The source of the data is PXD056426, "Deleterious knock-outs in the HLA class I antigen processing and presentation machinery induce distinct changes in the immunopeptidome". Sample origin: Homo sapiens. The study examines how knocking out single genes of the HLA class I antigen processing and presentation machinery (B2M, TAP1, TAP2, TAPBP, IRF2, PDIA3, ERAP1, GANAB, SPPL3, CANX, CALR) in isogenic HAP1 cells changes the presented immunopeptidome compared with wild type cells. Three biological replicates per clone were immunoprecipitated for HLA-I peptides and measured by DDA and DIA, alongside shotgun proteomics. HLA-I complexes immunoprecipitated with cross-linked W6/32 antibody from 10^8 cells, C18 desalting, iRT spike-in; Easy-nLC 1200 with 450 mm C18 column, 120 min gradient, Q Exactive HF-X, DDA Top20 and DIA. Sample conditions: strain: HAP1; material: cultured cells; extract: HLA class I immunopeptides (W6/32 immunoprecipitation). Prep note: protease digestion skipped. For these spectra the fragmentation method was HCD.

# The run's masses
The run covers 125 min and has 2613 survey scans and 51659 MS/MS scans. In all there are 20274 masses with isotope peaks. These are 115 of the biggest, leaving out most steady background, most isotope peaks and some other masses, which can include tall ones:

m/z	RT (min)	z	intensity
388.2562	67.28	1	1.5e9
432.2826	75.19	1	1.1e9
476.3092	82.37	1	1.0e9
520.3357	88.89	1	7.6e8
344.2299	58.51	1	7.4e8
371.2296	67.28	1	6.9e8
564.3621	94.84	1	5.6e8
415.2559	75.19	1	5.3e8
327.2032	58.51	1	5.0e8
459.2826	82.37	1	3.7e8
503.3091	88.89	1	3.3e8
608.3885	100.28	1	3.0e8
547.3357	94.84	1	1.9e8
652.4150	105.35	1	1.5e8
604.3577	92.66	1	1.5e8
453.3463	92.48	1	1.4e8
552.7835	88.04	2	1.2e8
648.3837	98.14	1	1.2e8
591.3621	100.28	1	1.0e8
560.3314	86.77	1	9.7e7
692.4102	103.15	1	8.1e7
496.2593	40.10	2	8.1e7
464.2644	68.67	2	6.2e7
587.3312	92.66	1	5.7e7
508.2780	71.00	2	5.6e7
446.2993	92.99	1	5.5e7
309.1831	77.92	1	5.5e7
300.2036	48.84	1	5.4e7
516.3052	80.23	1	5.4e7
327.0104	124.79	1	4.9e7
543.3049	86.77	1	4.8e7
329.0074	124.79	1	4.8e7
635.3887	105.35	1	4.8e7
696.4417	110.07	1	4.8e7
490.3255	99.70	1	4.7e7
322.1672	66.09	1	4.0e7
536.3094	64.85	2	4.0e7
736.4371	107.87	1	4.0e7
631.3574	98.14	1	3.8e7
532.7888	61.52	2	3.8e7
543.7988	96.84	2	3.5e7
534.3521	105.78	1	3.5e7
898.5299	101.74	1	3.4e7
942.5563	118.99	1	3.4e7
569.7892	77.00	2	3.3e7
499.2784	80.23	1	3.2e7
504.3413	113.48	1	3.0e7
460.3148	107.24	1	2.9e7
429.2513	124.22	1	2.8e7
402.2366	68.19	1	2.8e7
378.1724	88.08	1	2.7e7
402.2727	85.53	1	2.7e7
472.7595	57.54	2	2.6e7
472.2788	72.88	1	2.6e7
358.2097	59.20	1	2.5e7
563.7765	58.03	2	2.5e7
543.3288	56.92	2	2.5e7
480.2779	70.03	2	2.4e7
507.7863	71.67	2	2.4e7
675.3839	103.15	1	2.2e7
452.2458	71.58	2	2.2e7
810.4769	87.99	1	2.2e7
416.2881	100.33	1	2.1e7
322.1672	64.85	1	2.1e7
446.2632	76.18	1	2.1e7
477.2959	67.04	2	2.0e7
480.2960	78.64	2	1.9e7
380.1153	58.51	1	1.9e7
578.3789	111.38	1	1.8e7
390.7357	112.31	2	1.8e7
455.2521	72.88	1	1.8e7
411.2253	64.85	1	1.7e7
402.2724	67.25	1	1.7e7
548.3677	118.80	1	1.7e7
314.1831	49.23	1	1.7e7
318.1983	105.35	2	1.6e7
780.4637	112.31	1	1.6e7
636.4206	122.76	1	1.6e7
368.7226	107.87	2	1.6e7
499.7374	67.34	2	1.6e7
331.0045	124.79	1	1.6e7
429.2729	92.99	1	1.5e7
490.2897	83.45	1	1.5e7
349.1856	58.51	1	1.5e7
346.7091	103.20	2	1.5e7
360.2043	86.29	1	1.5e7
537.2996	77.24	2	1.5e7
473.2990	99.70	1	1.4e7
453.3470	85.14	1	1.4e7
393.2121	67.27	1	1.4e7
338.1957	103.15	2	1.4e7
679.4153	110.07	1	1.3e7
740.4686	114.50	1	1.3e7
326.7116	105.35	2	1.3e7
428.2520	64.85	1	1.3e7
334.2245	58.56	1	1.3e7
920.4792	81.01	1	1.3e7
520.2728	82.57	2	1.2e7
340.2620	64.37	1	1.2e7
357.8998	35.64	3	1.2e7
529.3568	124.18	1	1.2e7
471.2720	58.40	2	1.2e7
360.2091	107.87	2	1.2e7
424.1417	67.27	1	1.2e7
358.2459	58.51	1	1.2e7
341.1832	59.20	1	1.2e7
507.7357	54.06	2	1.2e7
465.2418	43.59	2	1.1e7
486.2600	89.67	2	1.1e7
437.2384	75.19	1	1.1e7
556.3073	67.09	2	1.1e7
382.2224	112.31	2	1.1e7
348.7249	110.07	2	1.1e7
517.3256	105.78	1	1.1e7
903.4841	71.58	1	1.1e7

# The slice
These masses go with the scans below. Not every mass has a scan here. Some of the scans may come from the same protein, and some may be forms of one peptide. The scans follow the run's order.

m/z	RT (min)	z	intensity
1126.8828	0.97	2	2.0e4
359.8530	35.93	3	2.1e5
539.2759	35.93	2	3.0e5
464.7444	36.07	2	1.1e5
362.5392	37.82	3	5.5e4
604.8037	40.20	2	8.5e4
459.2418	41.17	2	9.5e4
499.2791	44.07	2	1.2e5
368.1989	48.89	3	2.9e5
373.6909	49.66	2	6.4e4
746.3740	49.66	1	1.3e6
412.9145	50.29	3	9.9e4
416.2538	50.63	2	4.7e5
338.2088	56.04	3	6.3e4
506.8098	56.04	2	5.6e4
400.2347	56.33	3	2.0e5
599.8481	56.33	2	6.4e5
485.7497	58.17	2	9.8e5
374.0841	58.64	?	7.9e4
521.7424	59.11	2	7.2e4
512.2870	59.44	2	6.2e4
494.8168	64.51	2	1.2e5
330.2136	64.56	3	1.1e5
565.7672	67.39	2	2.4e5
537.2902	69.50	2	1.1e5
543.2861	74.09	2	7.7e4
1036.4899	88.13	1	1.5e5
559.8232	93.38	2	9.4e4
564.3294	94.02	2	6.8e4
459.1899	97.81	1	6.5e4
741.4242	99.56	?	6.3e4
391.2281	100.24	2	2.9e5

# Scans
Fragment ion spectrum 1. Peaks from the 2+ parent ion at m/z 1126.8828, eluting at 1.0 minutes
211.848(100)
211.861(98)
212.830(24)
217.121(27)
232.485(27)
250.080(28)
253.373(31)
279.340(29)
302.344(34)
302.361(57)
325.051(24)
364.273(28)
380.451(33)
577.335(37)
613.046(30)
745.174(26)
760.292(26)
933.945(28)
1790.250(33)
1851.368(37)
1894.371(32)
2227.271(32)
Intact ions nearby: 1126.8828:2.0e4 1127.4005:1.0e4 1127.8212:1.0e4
Possible sequences: unassigned

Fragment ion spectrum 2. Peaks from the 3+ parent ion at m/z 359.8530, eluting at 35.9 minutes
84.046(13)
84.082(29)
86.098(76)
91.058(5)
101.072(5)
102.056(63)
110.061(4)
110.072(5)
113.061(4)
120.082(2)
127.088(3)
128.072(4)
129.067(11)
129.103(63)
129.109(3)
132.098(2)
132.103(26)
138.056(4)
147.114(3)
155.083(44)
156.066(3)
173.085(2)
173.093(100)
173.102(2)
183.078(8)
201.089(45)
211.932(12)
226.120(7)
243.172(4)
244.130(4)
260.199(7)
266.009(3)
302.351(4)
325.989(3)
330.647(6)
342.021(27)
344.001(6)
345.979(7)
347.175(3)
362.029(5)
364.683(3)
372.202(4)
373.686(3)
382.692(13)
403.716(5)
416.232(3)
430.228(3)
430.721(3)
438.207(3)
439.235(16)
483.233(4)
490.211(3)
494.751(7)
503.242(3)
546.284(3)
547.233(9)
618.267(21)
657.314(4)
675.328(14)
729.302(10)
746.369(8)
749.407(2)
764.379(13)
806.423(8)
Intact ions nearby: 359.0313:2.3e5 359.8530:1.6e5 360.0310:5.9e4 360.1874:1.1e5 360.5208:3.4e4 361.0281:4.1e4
Possible sequences:
- AEAGSRMDKL (99%)
Fragment assignments:
- y1, 132.103
- y2, 260.199
- y6, 749.407
- y7, 806.423
- y7 2+, 403.716
- y8 2+, 439.235
- b2, 201.089
- y2-NH3, 243.172
- y8-H2O 2+, 430.228
- y8-NH3 2+, 430.721
- y9-H2O 2+, 494.751
- b2-H2O, 183.078
- a2, 173.093
- a3, 244.130
- int(AGSR), 372.202
- int(SRMD), 490.211
- Imm-E-H2O, 84.046
- Imm-K-NH3, 84.082
- Imm-L/I, 86.098
- Imm-E, 102.056

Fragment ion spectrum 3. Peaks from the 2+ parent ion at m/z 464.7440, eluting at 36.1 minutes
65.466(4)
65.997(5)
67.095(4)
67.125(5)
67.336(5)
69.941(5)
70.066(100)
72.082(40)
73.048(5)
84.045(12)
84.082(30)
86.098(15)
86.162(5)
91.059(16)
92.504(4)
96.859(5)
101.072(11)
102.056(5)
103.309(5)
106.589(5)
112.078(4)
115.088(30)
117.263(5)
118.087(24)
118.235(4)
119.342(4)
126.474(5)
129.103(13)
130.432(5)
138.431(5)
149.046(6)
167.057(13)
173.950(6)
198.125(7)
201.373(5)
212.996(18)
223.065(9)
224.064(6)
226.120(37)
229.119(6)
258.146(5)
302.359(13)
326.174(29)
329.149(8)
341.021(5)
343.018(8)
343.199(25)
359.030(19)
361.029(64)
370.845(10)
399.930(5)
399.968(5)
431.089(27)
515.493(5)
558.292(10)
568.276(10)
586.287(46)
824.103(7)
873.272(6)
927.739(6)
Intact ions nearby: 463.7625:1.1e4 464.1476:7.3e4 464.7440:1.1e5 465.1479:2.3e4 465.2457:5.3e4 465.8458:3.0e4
Possible sequences: no confident match

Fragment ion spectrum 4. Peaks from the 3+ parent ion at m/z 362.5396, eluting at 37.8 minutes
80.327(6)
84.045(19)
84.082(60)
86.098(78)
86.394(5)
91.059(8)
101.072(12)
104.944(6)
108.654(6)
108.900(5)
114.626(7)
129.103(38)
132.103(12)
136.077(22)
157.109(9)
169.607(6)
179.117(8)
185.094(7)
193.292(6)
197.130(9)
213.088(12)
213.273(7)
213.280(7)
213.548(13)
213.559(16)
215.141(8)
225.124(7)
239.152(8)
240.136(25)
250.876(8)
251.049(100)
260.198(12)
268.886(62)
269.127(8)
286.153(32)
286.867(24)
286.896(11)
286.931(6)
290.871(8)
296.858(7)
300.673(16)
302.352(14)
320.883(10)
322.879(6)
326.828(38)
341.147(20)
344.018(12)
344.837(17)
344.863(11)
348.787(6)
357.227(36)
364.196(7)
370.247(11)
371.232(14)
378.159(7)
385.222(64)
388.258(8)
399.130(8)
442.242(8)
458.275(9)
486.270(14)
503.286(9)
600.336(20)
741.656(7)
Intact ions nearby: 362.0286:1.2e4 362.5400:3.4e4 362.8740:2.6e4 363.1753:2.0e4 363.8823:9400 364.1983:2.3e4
Possible sequences:
- REVTPDQKL (99%)
Fragment assignments:
- y1, 132.103
- y2, 260.198
- y3, 388.258
- y4, 503.286
- y5, 600.336
- y5 2+, 300.673
- b2, 286.153
- b3, 385.222
- b4, 486.270
- y3-H2O, 370.247
- y3-NH3, 371.232
- b2-NH3, 269.127
- a3, 357.227
- a4, 458.275
- int(PDQ), 341.147
- Imm-E-H2O, 84.045
- Imm-K-NH3, 84.082
- Imm-L/I, 86.098
- Imm-Q, 101.072

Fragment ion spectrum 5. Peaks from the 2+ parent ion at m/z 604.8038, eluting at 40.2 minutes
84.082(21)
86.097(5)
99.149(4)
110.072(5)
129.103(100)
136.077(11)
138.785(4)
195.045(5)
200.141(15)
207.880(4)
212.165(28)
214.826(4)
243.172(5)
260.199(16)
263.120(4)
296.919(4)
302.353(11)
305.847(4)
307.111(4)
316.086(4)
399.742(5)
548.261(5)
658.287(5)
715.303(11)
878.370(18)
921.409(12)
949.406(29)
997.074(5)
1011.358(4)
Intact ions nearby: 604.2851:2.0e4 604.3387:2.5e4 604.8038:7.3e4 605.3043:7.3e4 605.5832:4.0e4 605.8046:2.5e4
Possible sequences:
- REENEGYAKL (90%)
Fragment assignments:
- y2, 260.199
- b5, 658.287
- b6, 715.303
- b7, 878.370
- b8, 949.406
- y2-NH3, 243.172
- a8, 921.409
- Imm-K-NH3, 84.082
- Imm-L/I, 86.097
- Imm-Y, 136.077

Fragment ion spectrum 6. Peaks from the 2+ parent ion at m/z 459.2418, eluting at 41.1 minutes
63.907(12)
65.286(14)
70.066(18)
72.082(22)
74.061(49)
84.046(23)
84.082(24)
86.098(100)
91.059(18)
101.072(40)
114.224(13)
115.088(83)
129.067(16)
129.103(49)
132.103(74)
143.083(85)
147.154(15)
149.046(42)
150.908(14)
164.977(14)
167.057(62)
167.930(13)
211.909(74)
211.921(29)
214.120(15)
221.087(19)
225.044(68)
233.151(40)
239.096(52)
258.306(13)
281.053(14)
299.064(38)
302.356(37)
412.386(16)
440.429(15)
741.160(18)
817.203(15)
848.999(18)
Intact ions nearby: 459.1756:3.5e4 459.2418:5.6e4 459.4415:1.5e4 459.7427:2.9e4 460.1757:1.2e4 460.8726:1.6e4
Possible sequences: not identified

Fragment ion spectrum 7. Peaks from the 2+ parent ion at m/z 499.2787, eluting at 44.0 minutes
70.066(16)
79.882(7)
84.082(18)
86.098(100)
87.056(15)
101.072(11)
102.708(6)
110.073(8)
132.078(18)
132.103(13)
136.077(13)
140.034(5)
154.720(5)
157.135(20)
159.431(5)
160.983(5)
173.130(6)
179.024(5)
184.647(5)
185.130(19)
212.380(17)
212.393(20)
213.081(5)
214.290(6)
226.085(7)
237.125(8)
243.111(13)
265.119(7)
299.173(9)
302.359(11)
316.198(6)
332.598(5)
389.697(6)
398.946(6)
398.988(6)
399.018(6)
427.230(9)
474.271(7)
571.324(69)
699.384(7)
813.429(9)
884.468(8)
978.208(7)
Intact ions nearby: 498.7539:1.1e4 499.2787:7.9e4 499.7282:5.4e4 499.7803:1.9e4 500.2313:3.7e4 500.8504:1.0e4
Possible sequences:
- IAGGAGPGWVL (95%)
Fragment assignments:
- y1, 132.103
- y4, 474.271
- y5, 571.324
- y7, 699.384
- y9, 813.429
- y10, 884.468
- b2, 185.130
- b4, 299.173
- b6, 427.230
- a2, 157.135
- int(GGAG), 243.111
- Imm-P, 70.066
- Imm-L/I, 86.098

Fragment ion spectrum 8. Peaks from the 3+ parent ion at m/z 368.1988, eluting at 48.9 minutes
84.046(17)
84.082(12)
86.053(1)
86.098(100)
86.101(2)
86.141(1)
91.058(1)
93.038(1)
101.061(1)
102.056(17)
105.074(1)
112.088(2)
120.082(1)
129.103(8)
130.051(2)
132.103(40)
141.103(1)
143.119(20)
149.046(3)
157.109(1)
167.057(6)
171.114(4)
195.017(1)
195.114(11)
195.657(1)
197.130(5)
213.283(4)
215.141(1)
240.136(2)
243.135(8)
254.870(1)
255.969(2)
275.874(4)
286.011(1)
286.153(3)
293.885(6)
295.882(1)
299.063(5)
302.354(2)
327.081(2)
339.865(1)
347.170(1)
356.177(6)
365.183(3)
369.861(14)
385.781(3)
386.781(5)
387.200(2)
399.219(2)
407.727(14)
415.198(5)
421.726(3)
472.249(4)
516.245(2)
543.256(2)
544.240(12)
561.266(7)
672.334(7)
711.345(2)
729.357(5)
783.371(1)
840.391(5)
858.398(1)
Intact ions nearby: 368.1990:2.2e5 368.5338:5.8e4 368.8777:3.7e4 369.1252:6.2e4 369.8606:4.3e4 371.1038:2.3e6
Possible sequences:
- REEEKGIEL (99%)
Fragment assignments:
- y1, 132.103
- b2, 286.153
- b3, 415.198
- b4, 544.240
- b5, 672.334
- b6, 729.357
- b6 2+, 365.183
- b7 2+, 421.726
- y2-H2O, 243.135
- b6-H2O, 711.345
- b6-H2O 2+, 356.177
- a3, 387.200
- a4, 516.245
- int(GI-CO), 143.119
- int(GI), 171.114
- Imm-E-H2O, 84.046
- Imm-K-NH3, 84.082
- Imm-L/I, 86.098
- Imm-E, 102.056
- Imm-R-NH3, 112.088

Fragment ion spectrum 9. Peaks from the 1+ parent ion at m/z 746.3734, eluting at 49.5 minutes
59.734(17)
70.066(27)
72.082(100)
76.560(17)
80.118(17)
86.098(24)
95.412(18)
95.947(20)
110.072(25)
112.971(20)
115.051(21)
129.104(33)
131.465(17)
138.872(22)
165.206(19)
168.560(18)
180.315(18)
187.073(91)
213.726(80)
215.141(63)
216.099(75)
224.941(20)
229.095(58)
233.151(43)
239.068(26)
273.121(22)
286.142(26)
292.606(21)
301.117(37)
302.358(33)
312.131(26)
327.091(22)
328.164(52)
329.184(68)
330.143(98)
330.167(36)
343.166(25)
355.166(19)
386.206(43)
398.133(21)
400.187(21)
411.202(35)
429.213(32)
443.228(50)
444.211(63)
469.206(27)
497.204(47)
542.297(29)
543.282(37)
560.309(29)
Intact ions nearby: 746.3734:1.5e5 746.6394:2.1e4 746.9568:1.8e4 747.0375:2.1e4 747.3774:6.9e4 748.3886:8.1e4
Possible sequences:
- GEVGGNTL (90%)
- GEVNNLT (5%)
Fragment assignments (best match):
- y2, 233.151
- y6, 560.309
- b2, 187.073
- b3, 286.142
- b4, 343.166
- b5, 400.187
- y2-H2O, 215.141
- y3-H2O, 329.184
- y4-H2O, 386.206
- y5-H2O, 443.228
- y5-NH3, 444.211
- y6-H2O, 542.297
- y6-NH3, 543.282
- b6-NH3, 497.204
- int(GGN), 229.095
- int(GNT), 273.121
- int(VGGN), 328.164
- int(GGNT), 330.143
- Imm-V, 72.082
- Imm-L/I, 86.098

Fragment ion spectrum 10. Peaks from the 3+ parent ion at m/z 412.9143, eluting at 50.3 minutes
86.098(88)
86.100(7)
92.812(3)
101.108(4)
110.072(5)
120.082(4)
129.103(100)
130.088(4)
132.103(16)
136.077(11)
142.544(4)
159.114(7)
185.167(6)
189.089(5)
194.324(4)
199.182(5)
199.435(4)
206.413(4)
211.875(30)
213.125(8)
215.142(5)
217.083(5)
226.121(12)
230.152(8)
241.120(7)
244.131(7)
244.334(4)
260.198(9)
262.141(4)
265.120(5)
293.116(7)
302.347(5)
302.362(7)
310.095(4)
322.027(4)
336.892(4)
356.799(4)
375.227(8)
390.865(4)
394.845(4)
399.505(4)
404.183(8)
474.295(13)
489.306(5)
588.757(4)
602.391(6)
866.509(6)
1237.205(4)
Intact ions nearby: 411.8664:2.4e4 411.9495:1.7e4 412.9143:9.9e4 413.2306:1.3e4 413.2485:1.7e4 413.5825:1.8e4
Possible sequences:
- KEYLTKVDKL (99%)
Fragment assignments:
- y1, 132.103
- y2, 260.198
- y3, 375.227
- y4, 474.295
- y5, 602.391
- b2-NH3, 241.120
- b3-NH3, 404.183
- a1, 101.108
- a2, 230.152
- Imm-L/I, 86.098
- Imm-Y, 136.077

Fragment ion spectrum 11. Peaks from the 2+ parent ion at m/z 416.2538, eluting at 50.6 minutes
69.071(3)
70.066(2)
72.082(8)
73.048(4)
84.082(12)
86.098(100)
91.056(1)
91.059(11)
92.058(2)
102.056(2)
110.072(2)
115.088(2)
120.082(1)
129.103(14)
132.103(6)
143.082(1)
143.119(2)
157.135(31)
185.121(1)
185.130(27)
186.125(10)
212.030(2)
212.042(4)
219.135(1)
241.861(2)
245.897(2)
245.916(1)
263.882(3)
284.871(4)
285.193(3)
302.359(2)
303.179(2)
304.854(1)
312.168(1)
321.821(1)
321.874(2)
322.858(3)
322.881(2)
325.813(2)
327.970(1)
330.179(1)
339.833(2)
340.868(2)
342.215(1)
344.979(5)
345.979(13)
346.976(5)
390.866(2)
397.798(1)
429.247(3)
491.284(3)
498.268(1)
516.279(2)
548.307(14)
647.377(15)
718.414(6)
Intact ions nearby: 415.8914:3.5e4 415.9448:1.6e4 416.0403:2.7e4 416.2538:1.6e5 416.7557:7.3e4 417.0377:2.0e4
Possible sequences:
- IAVGKGSSL (99%)
Fragment assignments:
- y1, 132.103
- y2, 219.135
- y5, 491.284
- y6, 548.307
- y7, 647.377
- y8, 718.414
- b2, 185.130
- a2, 157.135
- int(GK), 186.125
- int(VGK), 285.193
- int(GKGS), 330.179
- int(VGKG), 342.215
- Imm-V, 72.082
- Imm-K-NH3, 84.082
- Imm-L/I, 86.098

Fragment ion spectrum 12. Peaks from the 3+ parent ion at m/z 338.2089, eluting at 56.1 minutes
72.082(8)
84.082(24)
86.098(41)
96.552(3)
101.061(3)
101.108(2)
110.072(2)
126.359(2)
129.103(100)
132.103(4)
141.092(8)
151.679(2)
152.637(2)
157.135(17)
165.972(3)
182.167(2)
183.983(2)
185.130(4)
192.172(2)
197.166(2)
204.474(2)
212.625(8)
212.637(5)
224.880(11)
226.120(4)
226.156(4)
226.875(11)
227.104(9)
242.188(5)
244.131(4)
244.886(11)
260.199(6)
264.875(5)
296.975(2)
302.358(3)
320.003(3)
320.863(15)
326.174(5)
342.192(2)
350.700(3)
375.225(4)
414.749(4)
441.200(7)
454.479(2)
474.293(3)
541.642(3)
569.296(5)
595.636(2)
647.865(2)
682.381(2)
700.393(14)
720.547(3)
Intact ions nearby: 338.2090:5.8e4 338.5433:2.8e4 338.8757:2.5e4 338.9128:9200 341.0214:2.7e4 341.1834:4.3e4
Possible sequences:
- ALKPEVDKL (99%)
Fragment assignments:
- y1, 132.103
- y2, 260.199
- y3, 375.225
- y4, 474.293
- y6, 700.393
- y6 2+, 350.700
- y7 2+, 414.749
- b2, 185.130
- y2-H2O, 242.188
- y6-H2O, 682.381
- a2, 157.135
- int(PEV), 326.174
- int(PEVD), 441.200
- int(PEVDK), 569.296
- Imm-V, 72.082
- Imm-K-NH3, 84.082
- Imm-L/I, 86.098
- Imm-K, 101.108

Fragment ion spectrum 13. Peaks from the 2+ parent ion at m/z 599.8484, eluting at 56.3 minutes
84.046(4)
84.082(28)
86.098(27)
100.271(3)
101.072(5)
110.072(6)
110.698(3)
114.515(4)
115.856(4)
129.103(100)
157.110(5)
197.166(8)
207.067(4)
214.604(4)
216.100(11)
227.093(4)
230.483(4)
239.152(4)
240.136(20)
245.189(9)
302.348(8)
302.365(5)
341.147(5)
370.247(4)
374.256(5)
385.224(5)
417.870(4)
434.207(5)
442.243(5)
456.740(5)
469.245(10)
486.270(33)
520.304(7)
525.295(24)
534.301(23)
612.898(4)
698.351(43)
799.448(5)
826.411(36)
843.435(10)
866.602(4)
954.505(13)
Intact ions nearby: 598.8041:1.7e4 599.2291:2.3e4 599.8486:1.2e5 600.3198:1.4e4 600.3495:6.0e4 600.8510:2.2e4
Against scan 4, the neutral mass is about 113.09 Da heavier. The peaks in common include that scan's b3 and b4. Moved by the same mass: scan 4's y1 to 245.189 (y2 here).
Possible sequences:
- REVTPDQKLL (99%)
Fragment assignments:
- y2, 245.189
- b3, 385.224
- b4, 486.270
- b6, 698.351
- b7, 826.411
- b8, 954.505
- b9 2+, 534.301
- b4-NH3, 469.245
- b9-H2O 2+, 525.295
- int(PDQ), 341.147
- int(QKL), 370.247
- Imm-E-H2O, 84.046
- Imm-K-NH3, 84.082
- Imm-L/I, 86.098
- Imm-Q, 101.072

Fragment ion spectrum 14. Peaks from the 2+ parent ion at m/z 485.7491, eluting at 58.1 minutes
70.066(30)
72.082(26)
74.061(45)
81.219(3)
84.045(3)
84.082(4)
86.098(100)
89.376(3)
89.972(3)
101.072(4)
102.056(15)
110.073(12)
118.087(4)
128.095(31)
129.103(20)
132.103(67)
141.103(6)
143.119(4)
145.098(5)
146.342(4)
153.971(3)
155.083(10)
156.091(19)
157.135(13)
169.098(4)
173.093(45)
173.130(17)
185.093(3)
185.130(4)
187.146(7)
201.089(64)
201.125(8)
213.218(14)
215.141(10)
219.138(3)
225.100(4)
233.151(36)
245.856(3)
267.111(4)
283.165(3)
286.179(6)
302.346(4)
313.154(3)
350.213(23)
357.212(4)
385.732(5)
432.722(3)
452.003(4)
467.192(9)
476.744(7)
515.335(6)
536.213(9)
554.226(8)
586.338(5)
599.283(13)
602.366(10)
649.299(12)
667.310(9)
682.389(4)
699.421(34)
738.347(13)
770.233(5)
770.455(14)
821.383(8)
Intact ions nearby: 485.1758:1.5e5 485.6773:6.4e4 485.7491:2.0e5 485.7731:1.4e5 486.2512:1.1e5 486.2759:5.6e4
Possible sequences:
- AEEHSIATL (99%)
Fragment assignments:
- y1, 132.103
- y2, 233.151
- b2, 201.089
- b4, 467.192
- b5, 554.226
- b6, 667.310
- b7, 738.347
- y2-H2O, 215.141
- y3-H2O, 286.179
- b5-H2O, 536.213
- b6-H2O, 649.299
- b8-H2O, 821.383
- a2, 173.093
- parent-H2O 2+, 476.744
- int(IA-CO), 157.135
- int(SI-CO), 173.130
- int(IA), 185.130
- int(SI), 201.125
- int(HS), 225.100
- int(EH), 267.111
- Imm-T, 74.061
- Imm-E-H2O, 84.045
- Imm-L/I, 86.098
- Imm-E, 102.056
- Imm-H, 110.073

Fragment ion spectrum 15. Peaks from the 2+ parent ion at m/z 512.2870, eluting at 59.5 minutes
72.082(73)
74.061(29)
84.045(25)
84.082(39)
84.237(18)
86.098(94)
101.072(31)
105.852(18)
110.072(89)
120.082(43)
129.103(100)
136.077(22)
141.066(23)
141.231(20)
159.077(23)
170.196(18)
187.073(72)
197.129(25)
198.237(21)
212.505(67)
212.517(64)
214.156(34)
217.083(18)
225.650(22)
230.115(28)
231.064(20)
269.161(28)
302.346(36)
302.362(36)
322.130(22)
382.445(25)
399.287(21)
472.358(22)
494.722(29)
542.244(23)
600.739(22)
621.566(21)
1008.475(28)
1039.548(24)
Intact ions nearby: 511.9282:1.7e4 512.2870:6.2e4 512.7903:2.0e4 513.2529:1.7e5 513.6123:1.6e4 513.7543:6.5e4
Possible sequences: unidentified

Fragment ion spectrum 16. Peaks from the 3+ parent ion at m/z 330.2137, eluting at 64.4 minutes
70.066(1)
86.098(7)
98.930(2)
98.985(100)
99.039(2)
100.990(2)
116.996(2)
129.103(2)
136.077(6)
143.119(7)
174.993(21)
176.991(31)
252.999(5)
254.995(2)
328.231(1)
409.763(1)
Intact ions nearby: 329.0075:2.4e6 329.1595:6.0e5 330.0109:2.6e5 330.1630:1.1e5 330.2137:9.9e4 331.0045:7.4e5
Possible sequences:
- GLYPKVAKI (90%)
Fragment assignments:
- y6 2+, 328.231
- y7 2+, 409.763
- a2, 143.119
- Imm-P, 70.066
- Imm-L/I, 86.098
- Imm-Y, 136.077

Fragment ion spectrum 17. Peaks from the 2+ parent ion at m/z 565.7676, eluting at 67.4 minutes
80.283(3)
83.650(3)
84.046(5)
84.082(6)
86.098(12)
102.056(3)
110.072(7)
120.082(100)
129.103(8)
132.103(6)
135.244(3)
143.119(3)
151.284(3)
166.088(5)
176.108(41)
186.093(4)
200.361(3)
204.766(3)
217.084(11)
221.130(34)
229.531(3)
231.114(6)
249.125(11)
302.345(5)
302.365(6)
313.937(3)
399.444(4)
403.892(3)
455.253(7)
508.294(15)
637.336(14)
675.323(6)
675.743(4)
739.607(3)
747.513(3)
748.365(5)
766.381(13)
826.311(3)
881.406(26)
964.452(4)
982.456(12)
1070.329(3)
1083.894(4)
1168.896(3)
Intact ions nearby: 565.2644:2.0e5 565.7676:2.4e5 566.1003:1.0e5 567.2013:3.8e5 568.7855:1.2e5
Possible sequences: unassigned

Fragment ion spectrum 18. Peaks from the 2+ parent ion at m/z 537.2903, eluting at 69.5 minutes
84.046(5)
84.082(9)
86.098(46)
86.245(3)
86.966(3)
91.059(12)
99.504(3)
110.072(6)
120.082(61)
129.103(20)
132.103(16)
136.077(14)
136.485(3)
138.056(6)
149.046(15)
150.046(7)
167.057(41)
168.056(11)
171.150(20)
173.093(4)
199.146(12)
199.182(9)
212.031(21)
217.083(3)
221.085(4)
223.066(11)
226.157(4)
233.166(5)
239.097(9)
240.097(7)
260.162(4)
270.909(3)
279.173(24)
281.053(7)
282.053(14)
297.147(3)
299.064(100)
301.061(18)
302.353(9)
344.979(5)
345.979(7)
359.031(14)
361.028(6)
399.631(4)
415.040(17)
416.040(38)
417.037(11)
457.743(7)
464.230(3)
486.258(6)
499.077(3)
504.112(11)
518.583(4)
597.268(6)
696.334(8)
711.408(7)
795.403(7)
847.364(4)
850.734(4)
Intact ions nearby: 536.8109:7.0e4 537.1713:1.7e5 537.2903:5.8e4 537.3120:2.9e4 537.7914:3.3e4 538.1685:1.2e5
Possible sequences:
- SEKHDVVFL (98%)
Fragment assignments:
- y1, 132.103
- y2, 279.173
- b2, 217.083
- b5, 597.268
- b6, 696.334
- b7, 795.403
- b4-H2O, 464.230
- Imm-E-H2O, 84.046
- Imm-K-NH3, 84.082
- Imm-L/I, 86.098
- Imm-H, 110.072
- Imm-F, 120.082

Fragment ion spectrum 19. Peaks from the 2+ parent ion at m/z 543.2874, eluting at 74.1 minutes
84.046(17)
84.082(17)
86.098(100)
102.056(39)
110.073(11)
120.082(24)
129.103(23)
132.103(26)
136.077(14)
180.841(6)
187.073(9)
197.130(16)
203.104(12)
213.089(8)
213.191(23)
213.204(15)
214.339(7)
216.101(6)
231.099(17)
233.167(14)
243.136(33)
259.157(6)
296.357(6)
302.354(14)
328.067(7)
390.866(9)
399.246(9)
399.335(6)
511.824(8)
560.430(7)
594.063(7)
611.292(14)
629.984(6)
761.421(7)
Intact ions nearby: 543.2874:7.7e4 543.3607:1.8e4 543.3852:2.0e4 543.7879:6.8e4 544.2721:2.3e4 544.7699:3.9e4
Possible sequences:
- TEHSRITEL (85%)
Fragment assignments:
- y1, 132.103
- b2, 231.099
- b5, 611.292
- y2-H2O, 243.136
- b2-H2O, 213.089
- a2, 203.104
- Imm-E-H2O, 84.046
- Imm-L/I, 86.098
- Imm-E, 102.056
- Imm-H, 110.073

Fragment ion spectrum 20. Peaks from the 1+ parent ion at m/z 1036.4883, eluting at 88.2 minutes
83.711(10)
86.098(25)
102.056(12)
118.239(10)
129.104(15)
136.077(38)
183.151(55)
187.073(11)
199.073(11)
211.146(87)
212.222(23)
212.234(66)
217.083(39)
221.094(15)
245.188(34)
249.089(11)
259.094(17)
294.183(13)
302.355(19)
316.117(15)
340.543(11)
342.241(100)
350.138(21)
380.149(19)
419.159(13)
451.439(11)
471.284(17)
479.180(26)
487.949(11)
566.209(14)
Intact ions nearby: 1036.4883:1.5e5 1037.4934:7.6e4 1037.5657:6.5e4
Possible sequences:
- SEYGEEPIL (99%)
Fragment assignments:
- y2, 245.188
- y3, 342.241
- y4, 471.284
- b2, 217.083
- b3, 380.149
- b5, 566.209
- b4-H2O, 419.159
- int(GEE), 316.117
- int(EYG), 350.138
- int(EYGE), 479.180
- Imm-L/I, 86.098
- Imm-E, 102.056
- Imm-Y, 136.077

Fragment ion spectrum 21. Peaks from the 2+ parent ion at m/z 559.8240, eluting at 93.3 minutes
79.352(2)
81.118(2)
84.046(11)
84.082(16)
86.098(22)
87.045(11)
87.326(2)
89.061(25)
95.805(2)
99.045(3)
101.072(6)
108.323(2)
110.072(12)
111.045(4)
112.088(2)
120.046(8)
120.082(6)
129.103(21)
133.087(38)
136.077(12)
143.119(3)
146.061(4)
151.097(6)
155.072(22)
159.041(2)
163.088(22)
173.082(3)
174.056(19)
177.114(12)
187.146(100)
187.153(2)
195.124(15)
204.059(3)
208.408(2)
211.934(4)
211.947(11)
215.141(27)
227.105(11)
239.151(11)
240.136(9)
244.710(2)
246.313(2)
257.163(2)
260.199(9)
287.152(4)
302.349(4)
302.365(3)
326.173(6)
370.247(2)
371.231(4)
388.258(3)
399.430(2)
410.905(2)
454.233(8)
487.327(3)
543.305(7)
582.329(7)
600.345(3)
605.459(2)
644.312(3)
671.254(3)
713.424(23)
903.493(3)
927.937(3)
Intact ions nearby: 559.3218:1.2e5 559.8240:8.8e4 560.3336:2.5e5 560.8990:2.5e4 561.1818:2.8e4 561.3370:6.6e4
Possible sequences: none found

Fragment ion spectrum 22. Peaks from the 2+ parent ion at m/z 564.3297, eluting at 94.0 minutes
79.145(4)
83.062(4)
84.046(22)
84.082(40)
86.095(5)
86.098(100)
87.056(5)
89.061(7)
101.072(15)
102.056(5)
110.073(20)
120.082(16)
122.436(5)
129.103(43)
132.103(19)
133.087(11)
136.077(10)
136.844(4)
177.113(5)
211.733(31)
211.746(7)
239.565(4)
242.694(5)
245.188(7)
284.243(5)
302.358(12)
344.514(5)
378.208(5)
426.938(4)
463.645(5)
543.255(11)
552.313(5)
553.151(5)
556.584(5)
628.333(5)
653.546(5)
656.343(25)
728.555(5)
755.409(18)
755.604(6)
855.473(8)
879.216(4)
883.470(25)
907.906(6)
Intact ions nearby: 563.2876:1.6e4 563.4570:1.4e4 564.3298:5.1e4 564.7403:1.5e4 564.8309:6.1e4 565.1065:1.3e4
Possible sequences:
- REEQIVQLL (98%)
Fragment assignments:
- y1, 132.103
- y2, 245.188
- b4, 543.255
- b5, 656.343
- b6, 755.409
- b6 2+, 378.208
- b7, 883.470
- a7, 855.473
- Imm-E-H2O, 84.046
- Imm-L/I, 86.098
- Imm-Q, 101.072
- Imm-E, 102.056

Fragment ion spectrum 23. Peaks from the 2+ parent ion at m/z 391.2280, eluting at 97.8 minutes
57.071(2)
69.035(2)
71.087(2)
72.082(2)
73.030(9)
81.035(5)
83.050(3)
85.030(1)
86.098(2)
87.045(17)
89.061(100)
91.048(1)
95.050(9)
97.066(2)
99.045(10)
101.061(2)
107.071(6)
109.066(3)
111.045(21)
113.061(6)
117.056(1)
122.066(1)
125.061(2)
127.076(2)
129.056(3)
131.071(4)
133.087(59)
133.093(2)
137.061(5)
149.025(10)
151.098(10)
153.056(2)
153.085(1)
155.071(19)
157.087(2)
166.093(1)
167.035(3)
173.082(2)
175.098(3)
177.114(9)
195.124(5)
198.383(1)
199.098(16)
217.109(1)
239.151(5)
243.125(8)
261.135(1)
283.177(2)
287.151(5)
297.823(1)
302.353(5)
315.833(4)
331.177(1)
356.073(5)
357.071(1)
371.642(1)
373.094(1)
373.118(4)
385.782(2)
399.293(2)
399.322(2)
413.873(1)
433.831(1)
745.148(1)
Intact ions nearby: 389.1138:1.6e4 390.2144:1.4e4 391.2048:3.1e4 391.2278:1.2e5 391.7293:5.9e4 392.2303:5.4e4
Possible sequences: unidentified

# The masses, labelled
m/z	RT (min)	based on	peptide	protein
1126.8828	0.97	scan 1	unassigned	-
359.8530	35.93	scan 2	AEAGSRMDKL	CTNNA1 (or a close relative)
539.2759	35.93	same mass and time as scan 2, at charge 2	AEAGSRMDKL	CTNNA1 (or a close relative)
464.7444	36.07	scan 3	unassigned	-
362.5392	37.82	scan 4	REVTPDQKL	PRELID1
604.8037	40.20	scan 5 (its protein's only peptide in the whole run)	REENEGYAKL	THOC2 (rests on one peptide)
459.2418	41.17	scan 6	unassigned	-
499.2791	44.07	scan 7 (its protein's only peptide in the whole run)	IAGGAGPGWVL	SLC39A7 (rests on one peptide)
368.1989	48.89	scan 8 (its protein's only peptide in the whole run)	REEEKGIEL	DGUOK (rests on one peptide)
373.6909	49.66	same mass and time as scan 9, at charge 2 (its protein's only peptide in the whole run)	GEVGGNTL	ELP2 (rests on one peptide)
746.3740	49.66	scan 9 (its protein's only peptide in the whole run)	GEVGGNTL	ELP2 (rests on one peptide)
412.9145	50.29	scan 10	KEYLTKVDKL	CLTC
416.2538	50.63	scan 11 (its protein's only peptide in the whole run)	IAVGKGSSL	CCN1 (rests on one peptide)
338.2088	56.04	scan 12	ALKPEVDKL	CTNNA1
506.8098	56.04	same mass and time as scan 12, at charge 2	ALKPEVDKL	CTNNA1
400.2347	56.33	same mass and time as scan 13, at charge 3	REVTPDQKLL	PRELID1
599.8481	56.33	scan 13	REVTPDQKLL	PRELID1
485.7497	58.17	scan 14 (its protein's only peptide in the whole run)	AEEHSIATL	NUDCD1 (rests on one peptide)
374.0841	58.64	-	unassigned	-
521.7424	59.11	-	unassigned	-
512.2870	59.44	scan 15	unassigned	-
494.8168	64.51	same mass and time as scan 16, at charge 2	GLYPKVAKI	DHX36
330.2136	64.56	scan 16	GLYPKVAKI	DHX36
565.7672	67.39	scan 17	unassigned	-
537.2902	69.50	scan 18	SEKHDVVFL	CLTC
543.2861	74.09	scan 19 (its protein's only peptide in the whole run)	TEHSRITEL	TRMT5 (rests on one peptide)
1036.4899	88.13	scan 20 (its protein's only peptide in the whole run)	SEYGEEPIL	ZNF609 (rests on one peptide)
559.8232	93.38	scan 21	unassigned	-
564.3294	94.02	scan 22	REEQIVQLL	DHX36
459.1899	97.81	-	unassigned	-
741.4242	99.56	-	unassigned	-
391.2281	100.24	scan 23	unassigned	-

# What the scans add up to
- Scans 2 and 12: 2 peptides of Catenin alpha-1 (CTNNA1, P35221). These scans cover residues 179-187 and 750-759 of its 906 residues. 1 of the peptides could also come from a close relative.
- Scans 4 and 13: 2 peptides of PRELI domain-containing protein 1, mitochondrial (PRELID1, Q9Y255). These scans cover residues 42-51 of its 219 residues.
- Scans 10 and 18: 2 peptides of Clathrin heavy chain 1 (CLTC, Q00610). These scans cover residues 267-275 and 1604-1613 of its 1675 residues.
- Scans 16 and 22: 2 peptides of ATP-dependent DNA/RNA helicase DHX36 (DHX36, Q9H2U1). These scans cover residues 91-99 and 838-846 of its 1008 residues.